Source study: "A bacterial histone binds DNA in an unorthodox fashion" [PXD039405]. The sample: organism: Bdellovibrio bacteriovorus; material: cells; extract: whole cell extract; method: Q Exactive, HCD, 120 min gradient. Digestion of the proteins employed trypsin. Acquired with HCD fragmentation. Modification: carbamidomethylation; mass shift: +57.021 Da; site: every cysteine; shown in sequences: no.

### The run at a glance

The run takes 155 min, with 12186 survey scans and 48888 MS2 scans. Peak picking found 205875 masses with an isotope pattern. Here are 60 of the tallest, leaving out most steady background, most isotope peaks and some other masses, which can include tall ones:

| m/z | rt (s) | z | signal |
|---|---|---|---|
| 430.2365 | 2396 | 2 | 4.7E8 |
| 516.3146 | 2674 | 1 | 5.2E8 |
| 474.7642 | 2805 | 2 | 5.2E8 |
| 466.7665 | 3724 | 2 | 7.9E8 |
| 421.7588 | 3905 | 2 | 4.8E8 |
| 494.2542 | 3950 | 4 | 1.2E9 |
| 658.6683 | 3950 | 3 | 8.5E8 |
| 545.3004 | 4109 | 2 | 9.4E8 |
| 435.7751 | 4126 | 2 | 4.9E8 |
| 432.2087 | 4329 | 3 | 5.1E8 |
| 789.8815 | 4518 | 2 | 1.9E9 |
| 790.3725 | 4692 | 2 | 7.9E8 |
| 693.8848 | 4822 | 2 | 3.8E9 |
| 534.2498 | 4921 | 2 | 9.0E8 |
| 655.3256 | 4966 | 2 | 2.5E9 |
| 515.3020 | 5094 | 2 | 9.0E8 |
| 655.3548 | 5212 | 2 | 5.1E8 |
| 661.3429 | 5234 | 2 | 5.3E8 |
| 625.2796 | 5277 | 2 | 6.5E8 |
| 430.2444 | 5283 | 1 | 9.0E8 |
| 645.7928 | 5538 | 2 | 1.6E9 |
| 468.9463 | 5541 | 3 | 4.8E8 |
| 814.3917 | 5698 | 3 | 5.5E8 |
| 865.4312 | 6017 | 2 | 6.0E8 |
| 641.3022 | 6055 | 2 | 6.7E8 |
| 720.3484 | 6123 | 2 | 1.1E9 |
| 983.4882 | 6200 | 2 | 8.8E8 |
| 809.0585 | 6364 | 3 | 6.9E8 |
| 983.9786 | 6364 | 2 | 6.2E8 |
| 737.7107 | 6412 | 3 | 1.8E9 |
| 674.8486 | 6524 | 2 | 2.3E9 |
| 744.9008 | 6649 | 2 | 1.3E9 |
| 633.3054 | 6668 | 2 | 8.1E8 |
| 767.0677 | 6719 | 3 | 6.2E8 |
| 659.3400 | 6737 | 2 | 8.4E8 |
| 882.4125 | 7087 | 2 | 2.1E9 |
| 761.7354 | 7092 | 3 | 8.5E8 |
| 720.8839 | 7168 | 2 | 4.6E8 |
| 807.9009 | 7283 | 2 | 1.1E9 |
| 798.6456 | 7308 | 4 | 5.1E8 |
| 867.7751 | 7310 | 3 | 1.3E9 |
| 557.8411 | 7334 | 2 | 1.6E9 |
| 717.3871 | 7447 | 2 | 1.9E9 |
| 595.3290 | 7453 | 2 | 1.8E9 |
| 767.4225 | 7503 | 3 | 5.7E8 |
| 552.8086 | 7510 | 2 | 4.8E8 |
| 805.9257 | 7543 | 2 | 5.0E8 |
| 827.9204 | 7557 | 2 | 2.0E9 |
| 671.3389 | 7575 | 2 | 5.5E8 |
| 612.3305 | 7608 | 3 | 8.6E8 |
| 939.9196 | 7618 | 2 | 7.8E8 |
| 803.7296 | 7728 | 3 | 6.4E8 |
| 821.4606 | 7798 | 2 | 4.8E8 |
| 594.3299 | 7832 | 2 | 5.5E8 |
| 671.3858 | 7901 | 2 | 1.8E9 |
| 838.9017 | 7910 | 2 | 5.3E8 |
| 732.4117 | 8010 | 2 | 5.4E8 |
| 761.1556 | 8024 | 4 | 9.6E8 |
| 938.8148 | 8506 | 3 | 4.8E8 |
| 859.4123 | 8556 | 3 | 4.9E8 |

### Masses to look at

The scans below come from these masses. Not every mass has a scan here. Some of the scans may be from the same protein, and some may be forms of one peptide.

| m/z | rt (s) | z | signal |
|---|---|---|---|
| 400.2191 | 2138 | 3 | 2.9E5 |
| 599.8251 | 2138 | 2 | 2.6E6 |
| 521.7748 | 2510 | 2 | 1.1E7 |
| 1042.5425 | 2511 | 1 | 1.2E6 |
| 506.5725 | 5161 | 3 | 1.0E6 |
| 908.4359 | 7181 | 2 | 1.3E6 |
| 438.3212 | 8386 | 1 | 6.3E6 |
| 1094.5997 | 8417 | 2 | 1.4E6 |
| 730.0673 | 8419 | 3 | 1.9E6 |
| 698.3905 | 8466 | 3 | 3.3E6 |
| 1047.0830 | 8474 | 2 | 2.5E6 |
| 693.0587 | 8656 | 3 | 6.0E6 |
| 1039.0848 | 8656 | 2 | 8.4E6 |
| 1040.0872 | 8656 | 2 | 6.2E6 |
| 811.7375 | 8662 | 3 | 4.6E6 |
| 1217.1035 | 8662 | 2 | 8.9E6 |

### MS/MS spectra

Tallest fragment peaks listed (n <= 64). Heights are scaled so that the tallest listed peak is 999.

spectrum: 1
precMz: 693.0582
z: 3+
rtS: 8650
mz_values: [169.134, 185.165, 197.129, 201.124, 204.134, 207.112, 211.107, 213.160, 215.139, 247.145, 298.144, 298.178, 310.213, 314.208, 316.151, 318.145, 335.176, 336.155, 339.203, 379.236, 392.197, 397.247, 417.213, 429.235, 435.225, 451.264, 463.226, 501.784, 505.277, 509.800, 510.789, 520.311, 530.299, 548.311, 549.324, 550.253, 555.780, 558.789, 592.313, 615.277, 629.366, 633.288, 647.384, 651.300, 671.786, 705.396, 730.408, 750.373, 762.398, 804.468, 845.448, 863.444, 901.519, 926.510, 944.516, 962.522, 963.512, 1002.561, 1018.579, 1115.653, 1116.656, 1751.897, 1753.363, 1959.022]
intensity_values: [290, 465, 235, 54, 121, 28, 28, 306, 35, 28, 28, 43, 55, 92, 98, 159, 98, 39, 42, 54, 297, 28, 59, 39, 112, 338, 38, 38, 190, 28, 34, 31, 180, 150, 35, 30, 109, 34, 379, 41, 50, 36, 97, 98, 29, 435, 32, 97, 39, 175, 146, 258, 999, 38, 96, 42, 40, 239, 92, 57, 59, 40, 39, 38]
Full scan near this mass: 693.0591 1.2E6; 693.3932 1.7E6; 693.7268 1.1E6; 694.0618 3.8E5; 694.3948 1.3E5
Identified fragments: 169.134 is internal-PV-CO; 185.165 is a_2+; 197.129 is internal-PV; 201.124 is internal-VT; 204.134 is y_2+; 213.160 is b_2+; 215.139 is internal-LT; 247.145 is internal-FV; 298.178 is internal-TPV; 310.213 is internal-PVL; 314.208 is b_3+; 316.151 is internal-VTD; 318.145 is y_3-NH3+; 335.176 is y_3+; 336.155 is internal-TSF; 392.197 is y_4+; 397.247 is internal-PVLS; 429.235 is internal-TDVL; 435.225 is internal-VTSF; 451.264 is y_9++; 501.784 is y_10++; 505.277 is y_5+; 520.311 is a_5+; 530.299 is b_5-H2O+; 548.311 is b_5+; 549.324 is y_11-H2O++; 592.313 is y_6+; 629.366 is b_6-H2O+; 647.384 is b_6+; 705.396 is y_7+; 730.408 is b_7-H2O+; 804.468 is y_8+; 845.448 is b_8-H2O+; 863.444 is b_8+; 901.519 is y_9+; 944.516 is b_9-H2O+; 962.522 is b_9+; 1002.561 is y_10+; 1115.653 is y_11+; 1116.656 is y_11+ isotope
Potential peptides:
1. IVTSFVTDVLTPVLSLGMGK (99%)
Source protein: Large-conductance mechanosensitive channel (mscL, Q6MRC6)

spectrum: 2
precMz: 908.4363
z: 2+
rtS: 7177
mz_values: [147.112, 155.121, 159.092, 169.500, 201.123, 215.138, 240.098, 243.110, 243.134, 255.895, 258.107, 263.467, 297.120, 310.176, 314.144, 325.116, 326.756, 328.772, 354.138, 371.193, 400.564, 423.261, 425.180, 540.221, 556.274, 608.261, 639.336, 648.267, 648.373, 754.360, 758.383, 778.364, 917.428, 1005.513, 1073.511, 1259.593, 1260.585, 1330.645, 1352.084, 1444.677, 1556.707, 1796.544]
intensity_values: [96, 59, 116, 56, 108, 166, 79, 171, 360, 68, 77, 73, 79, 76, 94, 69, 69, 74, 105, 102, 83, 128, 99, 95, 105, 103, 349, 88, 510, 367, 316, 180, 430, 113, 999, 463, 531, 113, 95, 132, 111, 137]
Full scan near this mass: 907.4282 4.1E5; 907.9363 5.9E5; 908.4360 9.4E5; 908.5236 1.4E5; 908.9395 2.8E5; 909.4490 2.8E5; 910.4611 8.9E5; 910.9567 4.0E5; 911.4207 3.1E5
Identified fragments: 147.112 is y_1+; 159.092 is immonium W; 215.138 is a_2+; 240.098 is internal-EQ-H2O; 243.110 is internal-QN; 243.134 is b_2+; 258.107 is internal-EQ; 310.176 is y_2+; 314.144 is internal-QNA; 371.193 is b_3+; 423.261 is y_3+; 556.274 is b_5+; 639.336 is y_5+; 754.360 is y_6+; 778.364 is y_13-NH3++; 917.428 is y_7+; 1073.511 is y_9+; 1259.593 is y_10+; 1260.585 is y_10+ isotope; 1330.645 is y_11+; 1444.677 is y_12+
Potential peptides:
1. LEQNAWGVYDTDLYK with an M+1 precursor (99%)
Source protein: Phosphoglycerol transferase (Bd1670, Q6MMG1)

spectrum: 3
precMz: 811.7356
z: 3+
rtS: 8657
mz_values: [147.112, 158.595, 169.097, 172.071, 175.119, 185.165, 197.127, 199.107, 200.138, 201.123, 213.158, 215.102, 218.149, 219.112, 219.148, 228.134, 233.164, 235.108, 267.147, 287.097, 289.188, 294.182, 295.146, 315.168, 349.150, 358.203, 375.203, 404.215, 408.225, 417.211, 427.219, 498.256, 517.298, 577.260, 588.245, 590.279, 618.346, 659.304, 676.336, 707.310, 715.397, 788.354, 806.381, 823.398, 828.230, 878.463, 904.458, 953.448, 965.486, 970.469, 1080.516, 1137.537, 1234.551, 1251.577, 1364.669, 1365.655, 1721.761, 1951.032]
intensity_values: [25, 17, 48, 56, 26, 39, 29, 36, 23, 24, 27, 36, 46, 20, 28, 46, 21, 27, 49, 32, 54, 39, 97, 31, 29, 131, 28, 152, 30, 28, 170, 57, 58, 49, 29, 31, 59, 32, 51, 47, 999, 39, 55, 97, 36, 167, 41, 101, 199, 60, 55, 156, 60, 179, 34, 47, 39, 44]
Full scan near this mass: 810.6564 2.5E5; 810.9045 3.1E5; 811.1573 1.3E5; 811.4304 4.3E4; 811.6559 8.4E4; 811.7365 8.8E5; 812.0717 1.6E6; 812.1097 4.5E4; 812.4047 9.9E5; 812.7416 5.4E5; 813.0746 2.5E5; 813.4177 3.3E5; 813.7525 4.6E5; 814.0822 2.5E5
Identified fragments: 147.112 is y_1+; 172.071 is internal-NG; 185.165 is internal-VL-CO; 199.107 is internal-PT; 200.138 is y_2-H2O+; 201.123 is y_2-NH3+; 213.158 is internal-VL; 215.102 is b_2+; 218.149 is y_2+; 228.134 is internal-NL; 235.108 is internal-FS; 267.147 is internal-FF-CO; 287.097 is internal-NGD; 289.188 is y_3+; 295.146 is internal-FF; 315.168 is internal-SNL; 349.150 is internal-FSN; 358.203 is y_7++; 375.203 is internal-NLF; 404.215 is y_4+; 408.225 is internal-LFF; 427.219 is internal-PTLD; 498.256 is internal-PTLDA; 517.298 is y_5+; 618.346 is y_6+; 659.304 is b_6-NH3+; 676.336 is b_6+; 715.397 is y_7+; 806.381 is b_7-NH3+; 823.398 is b_7+; 878.463 is y_8+; 953.448 is b_8-NH3+; 965.486 is y_9+; 970.469 is b_8+; 1080.516 is y_10+; 1137.537 is y_11+; 1234.551 is y_12-NH3+; 1251.577 is y_12+; 1364.669 is y_13+
Potential peptides:
1. VDFSNLFFVLNGDSYPTLDAAK (99%)
Source protein: Large-conductance mechanosensitive channel (mscL, Q6MRC6)

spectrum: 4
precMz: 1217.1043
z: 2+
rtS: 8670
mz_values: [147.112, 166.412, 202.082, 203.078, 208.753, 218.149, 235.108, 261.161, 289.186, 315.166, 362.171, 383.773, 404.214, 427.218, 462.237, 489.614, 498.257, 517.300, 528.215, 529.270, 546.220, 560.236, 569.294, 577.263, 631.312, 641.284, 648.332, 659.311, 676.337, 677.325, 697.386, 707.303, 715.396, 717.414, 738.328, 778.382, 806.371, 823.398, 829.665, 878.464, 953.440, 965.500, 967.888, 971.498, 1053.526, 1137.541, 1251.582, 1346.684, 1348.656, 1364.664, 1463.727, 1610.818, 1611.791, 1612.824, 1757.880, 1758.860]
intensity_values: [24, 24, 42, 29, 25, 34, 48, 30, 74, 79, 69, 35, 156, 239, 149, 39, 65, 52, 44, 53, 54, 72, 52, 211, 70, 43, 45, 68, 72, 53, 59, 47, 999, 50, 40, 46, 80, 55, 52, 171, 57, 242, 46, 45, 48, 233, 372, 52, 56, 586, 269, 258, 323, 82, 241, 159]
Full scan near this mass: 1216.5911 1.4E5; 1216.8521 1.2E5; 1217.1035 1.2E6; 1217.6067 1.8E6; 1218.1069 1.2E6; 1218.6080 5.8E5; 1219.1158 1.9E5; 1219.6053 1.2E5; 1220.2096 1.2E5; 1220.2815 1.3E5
The same neutral mass as scan 3, at another charge and at about the same time. The peaks in common include scan 3's y_4+, y_5+, y_7+, y_8+, y_9+, y_11+, y_12+ and y_13+.
Identified fragments: 147.112 is y_1+; 202.082 is internal-SN; 218.149 is y_2+; 235.108 is internal-FS; 261.161 is internal-LF; 289.186 is y_3+; 315.166 is internal-SNL; 362.171 is b_3+; 404.214 is y_4+; 427.218 is internal-PTLD; 462.237 is internal-FSNL; 498.257 is internal-PTLDA; 517.300 is y_5+; 546.220 is b_5-NH3+; 569.294 is internal-PTLDAA; 648.332 is a_6+; 659.311 is b_6-NH3+; 676.337 is b_6+; 697.386 is y_7-H2O+; 715.396 is y_7+; 806.371 is b_7-NH3+; 823.398 is b_7+; 878.464 is y_8+; 953.440 is b_8-NH3+; 965.500 is y_9+; 1137.541 is y_11+; 1251.582 is y_12+; 1364.664 is y_13+; 1463.727 is y_14+; 1610.818 is y_15+; 1757.880 is y_16+
Potential peptides:
1. VDFSNLFFVLNGDSYPTLDAAK (99%)
Source protein: Large-conductance mechanosensitive channel (mscL, Q6MRC6)

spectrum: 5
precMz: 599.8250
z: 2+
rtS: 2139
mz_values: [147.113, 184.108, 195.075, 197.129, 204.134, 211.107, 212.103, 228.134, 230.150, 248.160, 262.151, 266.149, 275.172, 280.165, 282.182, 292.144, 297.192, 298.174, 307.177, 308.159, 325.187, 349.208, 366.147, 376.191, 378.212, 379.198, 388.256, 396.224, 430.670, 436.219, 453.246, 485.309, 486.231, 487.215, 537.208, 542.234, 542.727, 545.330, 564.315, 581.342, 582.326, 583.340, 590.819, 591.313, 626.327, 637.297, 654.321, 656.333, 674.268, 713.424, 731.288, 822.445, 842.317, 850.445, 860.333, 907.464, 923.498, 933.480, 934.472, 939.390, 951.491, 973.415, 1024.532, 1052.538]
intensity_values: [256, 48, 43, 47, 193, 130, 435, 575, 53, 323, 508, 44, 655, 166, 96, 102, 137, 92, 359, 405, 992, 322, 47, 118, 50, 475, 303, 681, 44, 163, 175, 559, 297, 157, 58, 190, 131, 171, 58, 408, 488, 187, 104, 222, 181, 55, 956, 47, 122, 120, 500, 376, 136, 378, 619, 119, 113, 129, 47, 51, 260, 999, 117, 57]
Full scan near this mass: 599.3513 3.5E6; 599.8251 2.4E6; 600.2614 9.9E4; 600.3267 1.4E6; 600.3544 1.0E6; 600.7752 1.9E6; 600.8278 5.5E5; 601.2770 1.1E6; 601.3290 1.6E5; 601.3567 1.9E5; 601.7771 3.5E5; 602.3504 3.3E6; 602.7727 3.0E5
Identified fragments: 147.113 is y_1+; 230.150 is y_2-H2O+; 248.160 is y_2+; 266.149 is internal-PAP; 280.165 is internal-PVT-H2O; 292.144 is b_5++; 298.174 is internal-PVT; 349.208 is y_3+; 376.191 is b_7++; 486.231 is b_4+; 545.330 is y_5+; 590.819 is precursor-H2O++; 591.313 is precursor-NH3++; 626.327 is a_6+; 637.297 is b_6-NH3+; 654.321 is b_6+; 713.424 is y_7+; 822.445 is a_8+; 850.445 is b_8+; 923.498 is a_9+; 933.480 is b_9-H2O+; 934.472 is b_9-NH3+; 951.491 is b_9+; 1024.532 is y_10-H2O+; 1052.538 is b_10+
Potential peptides:
1. RAEEPAPVTTK (99%)
Source protein: Large-conductance mechanosensitive channel (mscL, Q6MRC6)
Likely also present: VQIEGHCDSR, 2+, precursor 600.77. Ions: 228.134 is b_2+; 262.151 is y_2+; 537.208 is y_4+; 674.268 is y_5+; 731.288 is y_6+; 860.333 is y_7+; 973.415 is y_8+

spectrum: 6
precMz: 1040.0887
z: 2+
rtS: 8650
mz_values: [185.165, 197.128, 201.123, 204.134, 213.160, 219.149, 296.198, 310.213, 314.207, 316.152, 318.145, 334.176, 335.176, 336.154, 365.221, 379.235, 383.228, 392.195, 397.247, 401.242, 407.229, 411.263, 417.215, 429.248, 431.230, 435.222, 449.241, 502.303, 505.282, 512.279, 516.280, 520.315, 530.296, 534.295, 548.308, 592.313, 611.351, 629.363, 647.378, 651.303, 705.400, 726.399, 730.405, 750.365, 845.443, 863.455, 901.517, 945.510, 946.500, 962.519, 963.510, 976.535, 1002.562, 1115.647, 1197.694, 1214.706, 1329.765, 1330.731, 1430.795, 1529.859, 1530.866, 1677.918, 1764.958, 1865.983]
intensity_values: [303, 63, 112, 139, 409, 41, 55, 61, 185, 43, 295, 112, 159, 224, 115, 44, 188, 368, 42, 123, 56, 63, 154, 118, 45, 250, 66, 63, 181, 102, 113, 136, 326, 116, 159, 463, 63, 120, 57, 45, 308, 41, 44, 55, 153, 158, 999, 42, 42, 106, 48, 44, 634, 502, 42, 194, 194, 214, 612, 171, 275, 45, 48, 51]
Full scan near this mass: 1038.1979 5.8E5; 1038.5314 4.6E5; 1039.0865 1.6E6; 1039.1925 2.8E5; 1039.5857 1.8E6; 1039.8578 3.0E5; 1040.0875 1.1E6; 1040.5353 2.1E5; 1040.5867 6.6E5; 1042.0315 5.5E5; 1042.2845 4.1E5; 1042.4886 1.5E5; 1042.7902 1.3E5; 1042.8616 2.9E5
Identified fragments: 185.165 is a_2+; 197.128 is internal-PV; 201.123 is internal-VT; 204.134 is y_2+; 213.160 is b_2+; 296.198 is b_3-H2O+; 310.213 is internal-PVL; 314.207 is b_3+; 316.152 is internal-VTD; 318.145 is y_3-NH3+; 334.176 is internal-SFV; 335.176 is y_3+; 336.154 is internal-TSF; 383.228 is b_4-H2O+; 392.195 is y_4+; 397.247 is internal-PVLS; 401.242 is b_4+; 411.263 is internal-VLTP; 435.222 is internal-VTSF; 505.282 is y_5+; 520.315 is a_5+; 530.296 is b_5-H2O+; 548.308 is b_5+; 592.313 is y_6+; 629.363 is b_6-H2O+; 647.378 is b_6+; 705.400 is y_7+; 730.405 is b_7-H2O+; 845.443 is b_8-H2O+; 863.455 is b_8+; 901.517 is y_9+; 962.519 is b_9+; 1002.562 is y_10+; 1115.647 is y_11+; 1197.694 is y_12-NH3+; 1214.706 is y_12+; 1430.795 is y_14+; 1529.859 is y_15+; 1530.866 is y_15+ isotope
Potential peptides:
1. IVTSFVTDVLTPVLSLGMGK with an M+2 precursor (99%)
Source protein: Large-conductance mechanosensitive channel (mscL, Q6MRC6)

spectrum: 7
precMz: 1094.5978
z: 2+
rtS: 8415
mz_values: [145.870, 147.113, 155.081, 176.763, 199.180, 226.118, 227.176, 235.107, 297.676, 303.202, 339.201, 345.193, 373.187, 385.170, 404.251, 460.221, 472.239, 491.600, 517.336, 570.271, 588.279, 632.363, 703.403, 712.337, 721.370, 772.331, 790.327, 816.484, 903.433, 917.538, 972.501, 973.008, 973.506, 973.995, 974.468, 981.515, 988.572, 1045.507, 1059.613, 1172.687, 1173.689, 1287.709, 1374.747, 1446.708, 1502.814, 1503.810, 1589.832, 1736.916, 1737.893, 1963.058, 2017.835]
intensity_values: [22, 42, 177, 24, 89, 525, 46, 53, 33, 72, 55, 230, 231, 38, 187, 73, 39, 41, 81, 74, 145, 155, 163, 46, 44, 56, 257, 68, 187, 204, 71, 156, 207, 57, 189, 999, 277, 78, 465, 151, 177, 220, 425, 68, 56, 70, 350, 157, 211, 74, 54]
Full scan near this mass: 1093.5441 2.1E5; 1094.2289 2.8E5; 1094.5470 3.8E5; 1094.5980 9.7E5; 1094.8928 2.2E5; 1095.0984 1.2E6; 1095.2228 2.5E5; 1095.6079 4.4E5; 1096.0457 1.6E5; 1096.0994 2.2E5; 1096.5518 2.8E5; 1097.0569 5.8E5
Identified fragments: 147.113 is y_1+; 155.081 is internal-PG; 199.180 is a_2+; 226.118 is internal-PGA; 227.176 is b_2+; 235.107 is internal-FS; 303.202 is y_3+; 339.201 is internal-LPGA; 373.187 is internal-PGAF; 404.251 is y_4+; 460.221 is internal-PGAFS; 517.336 is y_5+; 588.279 is internal-PGAFSQ; 632.363 is y_6+; 703.403 is y_7+; 816.484 is y_8+; 917.538 is y_9+; 972.501 is y_20-H2O++; 973.008 is y_20-NH3++; 973.506 is y_20-NH3++ isotope; 981.515 is y_20++; 988.572 is y_10+; 1059.613 is y_11+; 1172.687 is y_12+; 1173.689 is y_12+ isotope; 1287.709 is y_13+; 1374.747 is y_14+; 1502.814 is y_15+; 1503.810 is y_15+ isotope; 1589.832 is y_16+; 1736.916 is y_17+
Potential peptides:
1. LLPGAFSQSDIAATLADITGVK (99%)
Source protein: Phosphoglycerol transferase (Bd1670, Q6MMG1)

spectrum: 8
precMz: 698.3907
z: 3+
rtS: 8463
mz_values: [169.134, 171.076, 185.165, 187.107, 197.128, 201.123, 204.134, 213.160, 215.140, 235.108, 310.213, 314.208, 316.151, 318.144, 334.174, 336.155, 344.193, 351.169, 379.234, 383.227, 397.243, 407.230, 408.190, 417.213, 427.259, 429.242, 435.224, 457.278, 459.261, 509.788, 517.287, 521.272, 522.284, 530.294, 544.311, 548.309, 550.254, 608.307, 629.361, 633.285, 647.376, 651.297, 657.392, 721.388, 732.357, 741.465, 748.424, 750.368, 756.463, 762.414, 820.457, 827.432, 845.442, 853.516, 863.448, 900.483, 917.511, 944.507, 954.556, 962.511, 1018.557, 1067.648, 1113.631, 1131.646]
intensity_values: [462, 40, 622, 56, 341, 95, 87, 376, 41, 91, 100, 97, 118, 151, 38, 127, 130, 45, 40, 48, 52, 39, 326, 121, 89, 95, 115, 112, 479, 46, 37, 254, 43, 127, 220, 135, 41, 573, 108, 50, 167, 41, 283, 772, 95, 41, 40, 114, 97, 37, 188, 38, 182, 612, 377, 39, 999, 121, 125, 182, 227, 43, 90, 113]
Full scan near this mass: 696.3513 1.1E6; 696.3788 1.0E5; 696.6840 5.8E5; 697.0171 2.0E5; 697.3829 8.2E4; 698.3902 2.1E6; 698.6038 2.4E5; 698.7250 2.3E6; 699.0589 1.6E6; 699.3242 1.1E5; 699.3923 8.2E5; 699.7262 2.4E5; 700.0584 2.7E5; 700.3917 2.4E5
Compared with scan 1, this peptide measures about 16.00 Da heavier. Recurring here: that scan's b_2+, b_3+, b_5+, b_6+, b_8+, b_9+ and y_2+. Shifted by that mass: that scan's y_3+ to 351.169, y_4+ to 408.190, y_5+ to 521.272, y_6+ to 608.307, y_7+ to 721.388.
Identified fragments: 169.134 is internal-PV-CO; 185.165 is a_2+; 187.107 is y_2-NH3+; 197.128 is internal-PV; 201.123 is internal-VT; 204.134 is y_2+; 213.160 is b_2+; 215.140 is internal-LT; 235.108 is internal-SF; 310.213 is internal-PVL; 314.208 is b_3+; 316.151 is internal-VTD; 318.144 is internal-TSF-H2O; 334.174 is internal-SFV; 336.155 is internal-TSF; 344.193 is y_4-CH4SO+; 351.169 is y_3+; 383.227 is b_4-H2O+; 397.243 is internal-PVLS; 408.190 is y_4+; 427.259 is y_9-CH4SO++; 435.224 is internal-VTSF; 457.278 is y_5-CH4SO+; 459.261 is y_9++; 509.788 is y_10++; 521.272 is y_5+; 530.294 is b_5-H2O+; 544.311 is y_6-CH4SO+; 548.309 is b_5+; 608.307 is y_6+; 629.361 is b_6-H2O+; 647.376 is b_6+; 657.392 is y_7-CH4SO+; 721.388 is y_7+; 748.424 is b_7+; 756.463 is y_8-CH4SO+; 820.457 is y_8+; 845.442 is b_8-H2O+; 853.516 is y_9-CH4SO+; 863.448 is b_8+; 900.483 is y_9-NH3+; 917.511 is y_9+; 944.507 is b_9-H2O+; 954.556 is y_10-CH4SO+; 962.511 is b_9+; 1018.557 is y_10+; 1067.648 is y_11-CH4SO+; 1113.631 is y_11-H2O+; 1131.646 is y_11+
Potential peptides:
1. IVTSFVTDVLTPVLSLGM[Oxidation]GK (99%)
Source protein: Large-conductance mechanosensitive channel (mscL, Q6MRC6)

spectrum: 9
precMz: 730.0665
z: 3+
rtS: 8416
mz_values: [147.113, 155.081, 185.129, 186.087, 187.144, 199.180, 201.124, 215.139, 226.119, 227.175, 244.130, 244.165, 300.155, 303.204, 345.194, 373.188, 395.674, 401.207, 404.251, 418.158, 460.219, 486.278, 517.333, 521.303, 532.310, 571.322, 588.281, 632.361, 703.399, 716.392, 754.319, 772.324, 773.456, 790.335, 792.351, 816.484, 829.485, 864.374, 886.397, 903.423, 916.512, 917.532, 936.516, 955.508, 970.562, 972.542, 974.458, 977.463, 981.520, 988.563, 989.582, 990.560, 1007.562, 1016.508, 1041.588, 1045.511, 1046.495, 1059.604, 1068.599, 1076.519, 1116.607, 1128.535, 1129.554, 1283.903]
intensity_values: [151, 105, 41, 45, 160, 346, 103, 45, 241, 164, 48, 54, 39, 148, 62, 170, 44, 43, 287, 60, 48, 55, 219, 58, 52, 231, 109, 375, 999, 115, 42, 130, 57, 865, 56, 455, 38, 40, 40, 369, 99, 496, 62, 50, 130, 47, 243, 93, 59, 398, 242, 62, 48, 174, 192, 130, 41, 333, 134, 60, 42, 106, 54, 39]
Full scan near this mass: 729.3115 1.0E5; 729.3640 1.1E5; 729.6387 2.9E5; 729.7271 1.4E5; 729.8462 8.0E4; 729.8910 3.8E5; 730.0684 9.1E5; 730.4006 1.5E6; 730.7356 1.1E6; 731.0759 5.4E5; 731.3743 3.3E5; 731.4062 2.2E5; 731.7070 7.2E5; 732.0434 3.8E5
Same neutral mass as scan 7, at another charge and at about the same time. Recurring here: that scan's y_5+, y_6+, y_7+, y_8+, y_9+, y_10+, y_11+ and y_20++.
Identified fragments: 147.113 is y_1+; 155.081 is internal-PG; 185.129 is internal-IA; 187.144 is internal-TL-CO; 199.180 is a_2+; 215.139 is internal-TL; 226.119 is internal-PGA; 227.175 is b_2+; 244.130 is internal-AAT; 300.155 is internal-DIA; 303.204 is y_3+; 373.188 is internal-PGAF; 401.207 is internal-TLAD; 404.251 is y_4+; 418.158 is internal-SQSD; 460.219 is internal-PGAFS; 486.278 is y_10-NH3++; 517.333 is y_5+; 521.303 is y_11-H2O++; 588.281 is internal-PGAFSQ; 632.361 is y_6+; 703.399 is y_7+; 816.484 is y_8+; 917.532 is y_9+; 970.562 is y_10-H2O+; 981.520 is y_20++; 988.563 is y_10+; 1016.508 is b_10+; 1041.588 is y_11-H2O+; 1059.604 is y_11+
Potential peptides:
1. LLPGAFSQSDIAATLADITGVK (99%)
Source protein: Phosphoglycerol transferase (Bd1670, Q6MMG1)

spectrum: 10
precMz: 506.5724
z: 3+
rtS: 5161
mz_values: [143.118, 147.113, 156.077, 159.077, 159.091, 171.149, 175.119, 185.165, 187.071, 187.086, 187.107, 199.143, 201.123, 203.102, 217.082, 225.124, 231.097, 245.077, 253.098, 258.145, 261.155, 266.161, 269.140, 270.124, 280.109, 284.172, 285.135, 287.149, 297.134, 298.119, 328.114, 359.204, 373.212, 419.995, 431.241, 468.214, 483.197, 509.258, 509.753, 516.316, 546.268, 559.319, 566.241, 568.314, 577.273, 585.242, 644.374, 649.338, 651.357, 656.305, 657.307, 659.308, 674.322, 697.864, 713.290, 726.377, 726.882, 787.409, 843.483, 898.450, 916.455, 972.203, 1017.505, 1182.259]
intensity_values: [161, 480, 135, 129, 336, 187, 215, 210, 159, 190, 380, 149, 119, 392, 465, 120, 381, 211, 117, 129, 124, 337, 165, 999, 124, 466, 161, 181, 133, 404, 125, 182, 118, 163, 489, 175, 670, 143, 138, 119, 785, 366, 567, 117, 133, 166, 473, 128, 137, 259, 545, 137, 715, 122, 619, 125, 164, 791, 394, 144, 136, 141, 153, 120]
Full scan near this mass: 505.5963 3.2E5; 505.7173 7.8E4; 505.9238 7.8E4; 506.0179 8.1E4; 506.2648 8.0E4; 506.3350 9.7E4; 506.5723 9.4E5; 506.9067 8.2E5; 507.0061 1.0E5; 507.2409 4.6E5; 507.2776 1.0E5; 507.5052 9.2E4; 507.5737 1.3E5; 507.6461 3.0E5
Identified fragments: 147.113 is y_1+; 159.077 is internal-AD-CO; 159.091 is immonium W; 187.071 is internal-AD; 203.102 is internal-TE-CO; 217.082 is internal-DT; 231.097 is internal-TE; 266.161 is y_2-H2O+; 284.172 is y_2+; 285.135 is internal-FH; 287.149 is a_2+; 297.134 is b_2-H2O+; 298.119 is b_2-NH3+; 431.241 is y_3+; 483.197 is b_4-H2O+; 509.258 is y_8++; 546.268 is y_4+; 657.307 is y_5-NH3+; 674.322 is y_5+; 713.290 is b_6-H2O+; 787.409 is y_6+; 898.450 is y_7-H2O+; 916.455 is y_7+; 1017.505 is y_8+
Potential peptides:
1. QWADTELQDFHK (99%)
Source protein: Phosphoglycerol transferase (Bd1670, Q6MMG1)

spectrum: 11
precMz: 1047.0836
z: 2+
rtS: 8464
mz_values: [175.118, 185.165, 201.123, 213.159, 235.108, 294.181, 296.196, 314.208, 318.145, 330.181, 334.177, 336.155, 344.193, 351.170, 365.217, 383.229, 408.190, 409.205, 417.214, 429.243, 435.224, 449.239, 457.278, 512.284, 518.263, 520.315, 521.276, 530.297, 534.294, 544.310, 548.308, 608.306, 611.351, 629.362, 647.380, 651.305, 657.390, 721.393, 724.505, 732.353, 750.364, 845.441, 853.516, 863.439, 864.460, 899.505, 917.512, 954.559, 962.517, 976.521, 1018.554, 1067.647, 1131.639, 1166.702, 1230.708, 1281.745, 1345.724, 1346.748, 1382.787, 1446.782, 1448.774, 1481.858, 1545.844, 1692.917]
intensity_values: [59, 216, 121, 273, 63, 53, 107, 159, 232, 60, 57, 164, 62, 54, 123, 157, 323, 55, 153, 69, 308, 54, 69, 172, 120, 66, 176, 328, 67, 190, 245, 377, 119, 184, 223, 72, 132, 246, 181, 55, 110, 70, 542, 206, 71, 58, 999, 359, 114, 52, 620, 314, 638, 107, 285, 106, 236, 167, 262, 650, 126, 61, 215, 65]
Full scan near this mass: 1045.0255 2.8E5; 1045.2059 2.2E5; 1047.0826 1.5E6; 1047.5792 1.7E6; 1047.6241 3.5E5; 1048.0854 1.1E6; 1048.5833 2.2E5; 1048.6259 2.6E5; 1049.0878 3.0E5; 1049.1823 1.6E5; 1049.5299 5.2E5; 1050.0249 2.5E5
The same neutral mass as scan 8, in a different charge state and at about the same time. The peaks in common include scan 8's y_3+, y_4+, y_5+, y_6+, y_7+, y_9+, y_10+ and y_11+.
Identified fragments: 185.165 is a_2+; 201.123 is internal-VT; 213.159 is b_2+; 235.108 is internal-SF; 296.196 is b_3-H2O+; 314.208 is b_3+; 318.145 is internal-TSF-H2O; 334.177 is internal-SFV; 336.155 is internal-TSF; 344.193 is y_4-CH4SO+; 351.170 is y_3+; 383.229 is b_4-H2O+; 408.190 is y_4+; 435.224 is internal-VTSF; 457.278 is y_5-CH4SO+; 520.315 is a_5+; 521.276 is y_5+; 530.297 is b_5-H2O+; 544.310 is y_6-CH4SO+; 548.308 is b_5+; 608.306 is y_6+; 629.362 is b_6-H2O+; 647.380 is b_6+; 657.390 is y_7-CH4SO+; 721.393 is y_7+; 845.441 is b_8-H2O+; 853.516 is y_9-CH4SO+; 863.439 is b_8+; 899.505 is y_9-H2O+; 917.512 is y_9+; 954.559 is y_10-CH4SO+; 962.517 is b_9+; 1018.554 is y_10+; 1067.647 is y_11-CH4SO+; 1131.639 is y_11+; 1230.708 is y_12+; 1281.745 is y_13-CH4SO+; 1345.724 is y_13+; 1382.787 is y_14-CH4SO+; 1446.782 is y_14+; 1481.858 is y_15-CH4SO+; 1545.844 is y_15+; 1692.917 is y_16+
Potential peptides:
1. IVTSFVTDVLTPVLSLGM[Oxidation]GK (99%)
Source protein: Large-conductance mechanosensitive channel (mscL, Q6MRC6)

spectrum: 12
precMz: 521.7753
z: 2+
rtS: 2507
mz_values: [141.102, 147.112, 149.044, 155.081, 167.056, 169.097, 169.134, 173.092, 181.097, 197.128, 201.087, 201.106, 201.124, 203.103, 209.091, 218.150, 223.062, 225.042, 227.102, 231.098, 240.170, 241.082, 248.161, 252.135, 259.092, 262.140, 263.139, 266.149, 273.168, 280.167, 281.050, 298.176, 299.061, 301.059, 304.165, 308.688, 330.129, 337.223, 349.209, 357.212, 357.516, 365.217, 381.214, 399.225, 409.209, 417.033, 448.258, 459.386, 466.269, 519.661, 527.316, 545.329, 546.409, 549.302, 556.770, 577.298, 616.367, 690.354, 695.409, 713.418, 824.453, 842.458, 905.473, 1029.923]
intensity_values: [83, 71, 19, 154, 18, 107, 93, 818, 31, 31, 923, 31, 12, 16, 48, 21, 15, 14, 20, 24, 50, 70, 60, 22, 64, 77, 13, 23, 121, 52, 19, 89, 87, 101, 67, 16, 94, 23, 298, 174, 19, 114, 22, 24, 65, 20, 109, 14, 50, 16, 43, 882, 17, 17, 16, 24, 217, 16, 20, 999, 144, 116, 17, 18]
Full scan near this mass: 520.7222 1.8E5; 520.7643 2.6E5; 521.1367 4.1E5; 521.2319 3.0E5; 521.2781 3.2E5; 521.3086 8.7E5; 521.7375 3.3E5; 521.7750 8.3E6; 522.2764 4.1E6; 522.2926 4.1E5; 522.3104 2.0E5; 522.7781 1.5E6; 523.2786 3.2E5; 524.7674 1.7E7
Relative to scan 5, this peptide measures about 156.10 Da lighter. The peaks in common include scan 5's y_1+, y_2+, y_3+, y_5+ and y_7+. Moved by the same mass: that scan's b_4+ to 330.129 (b_3+ here).
Identified fragments: 141.102 is internal-PA-CO; 147.112 is y_1+; 169.097 is internal-PA; 169.134 is internal-PV-CO; 173.092 is a_2+; 197.128 is internal-PV; 201.087 is b_2+; 201.124 is internal-VT; 203.103 is internal-TT; 209.091 is internal-EP-H2O; 227.102 is internal-EP; 231.098 is internal-EE-CO; 241.082 is internal-EE-H2O; 248.161 is y_2+; 259.092 is internal-EE; 266.149 is internal-PAP; 273.168 is y_5++; 280.167 is internal-PVT-H2O; 298.176 is internal-PVT; 308.688 is y_6++; 330.129 is b_3+; 349.209 is y_3+; 357.212 is y_7++; 365.217 is internal-PAPV; 399.225 is internal-PVTT; 466.269 is internal-PAPVT; 527.316 is y_5-H2O+; 545.329 is y_5+; 616.367 is y_6+; 695.409 is y_7-H2O+; 713.418 is y_7+; 824.453 is y_8-H2O+; 842.458 is y_8+
Potential peptides:
1. AEEPAPVTTK (99%)
Source protein: Large-conductance mechanosensitive channel (mscL, Q6MRC6)

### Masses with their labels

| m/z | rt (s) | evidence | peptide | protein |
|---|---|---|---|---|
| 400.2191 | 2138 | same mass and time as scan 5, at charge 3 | RAEEPAPVTTK | mscL |
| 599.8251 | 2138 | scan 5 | RAEEPAPVTTK | mscL |
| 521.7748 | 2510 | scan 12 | AEEPAPVTTK | mscL |
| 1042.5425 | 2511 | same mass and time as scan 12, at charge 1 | AEEPAPVTTK | mscL |
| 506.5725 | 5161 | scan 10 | QWADTELQDFHK | Phosphoglycerol transferase (Q6MMG1) |
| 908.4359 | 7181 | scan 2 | LEQNAWGVYDTDLYK with an M+1 precursor | Phosphoglycerol transferase (Q6MMG1) |
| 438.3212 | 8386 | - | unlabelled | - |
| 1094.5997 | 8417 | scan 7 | LLPGAFSQSDIAATLADITGVK | Phosphoglycerol transferase (Q6MMG1) |
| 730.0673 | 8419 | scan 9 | LLPGAFSQSDIAATLADITGVK | Phosphoglycerol transferase (Q6MMG1) |
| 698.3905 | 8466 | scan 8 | IVTSFVTDVLTPVLSLGM[Oxidation]GK | mscL |
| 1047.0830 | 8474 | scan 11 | IVTSFVTDVLTPVLSLGM[Oxidation]GK | mscL |
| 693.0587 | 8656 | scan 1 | IVTSFVTDVLTPVLSLGMGK | mscL |
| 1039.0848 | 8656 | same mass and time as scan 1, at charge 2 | IVTSFVTDVLTPVLSLGMGK | mscL |
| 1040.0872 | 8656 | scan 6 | IVTSFVTDVLTPVLSLGMGK with an M+2 precursor | mscL |
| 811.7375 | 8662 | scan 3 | VDFSNLFFVLNGDSYPTLDAAK | mscL |
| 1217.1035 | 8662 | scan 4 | VDFSNLFFVLNGDSYPTLDAAK | mscL |

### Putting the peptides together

- Scans 1, 3, 4, 5, 6, 8, 11 and 12: 4 peptides of Large-conductance mechanosensitive channel (mscL, Q6MRC6). These scans cover residues 30-71 and 109-119 of its 144 residues.
- Scans 2, 7, 9 and 10: 3 peptides of Phosphoglycerol transferase (Bd1670, Q6MMG1). These scans cover residues 381-395, 436-447 and 501-522 of its 609 residues.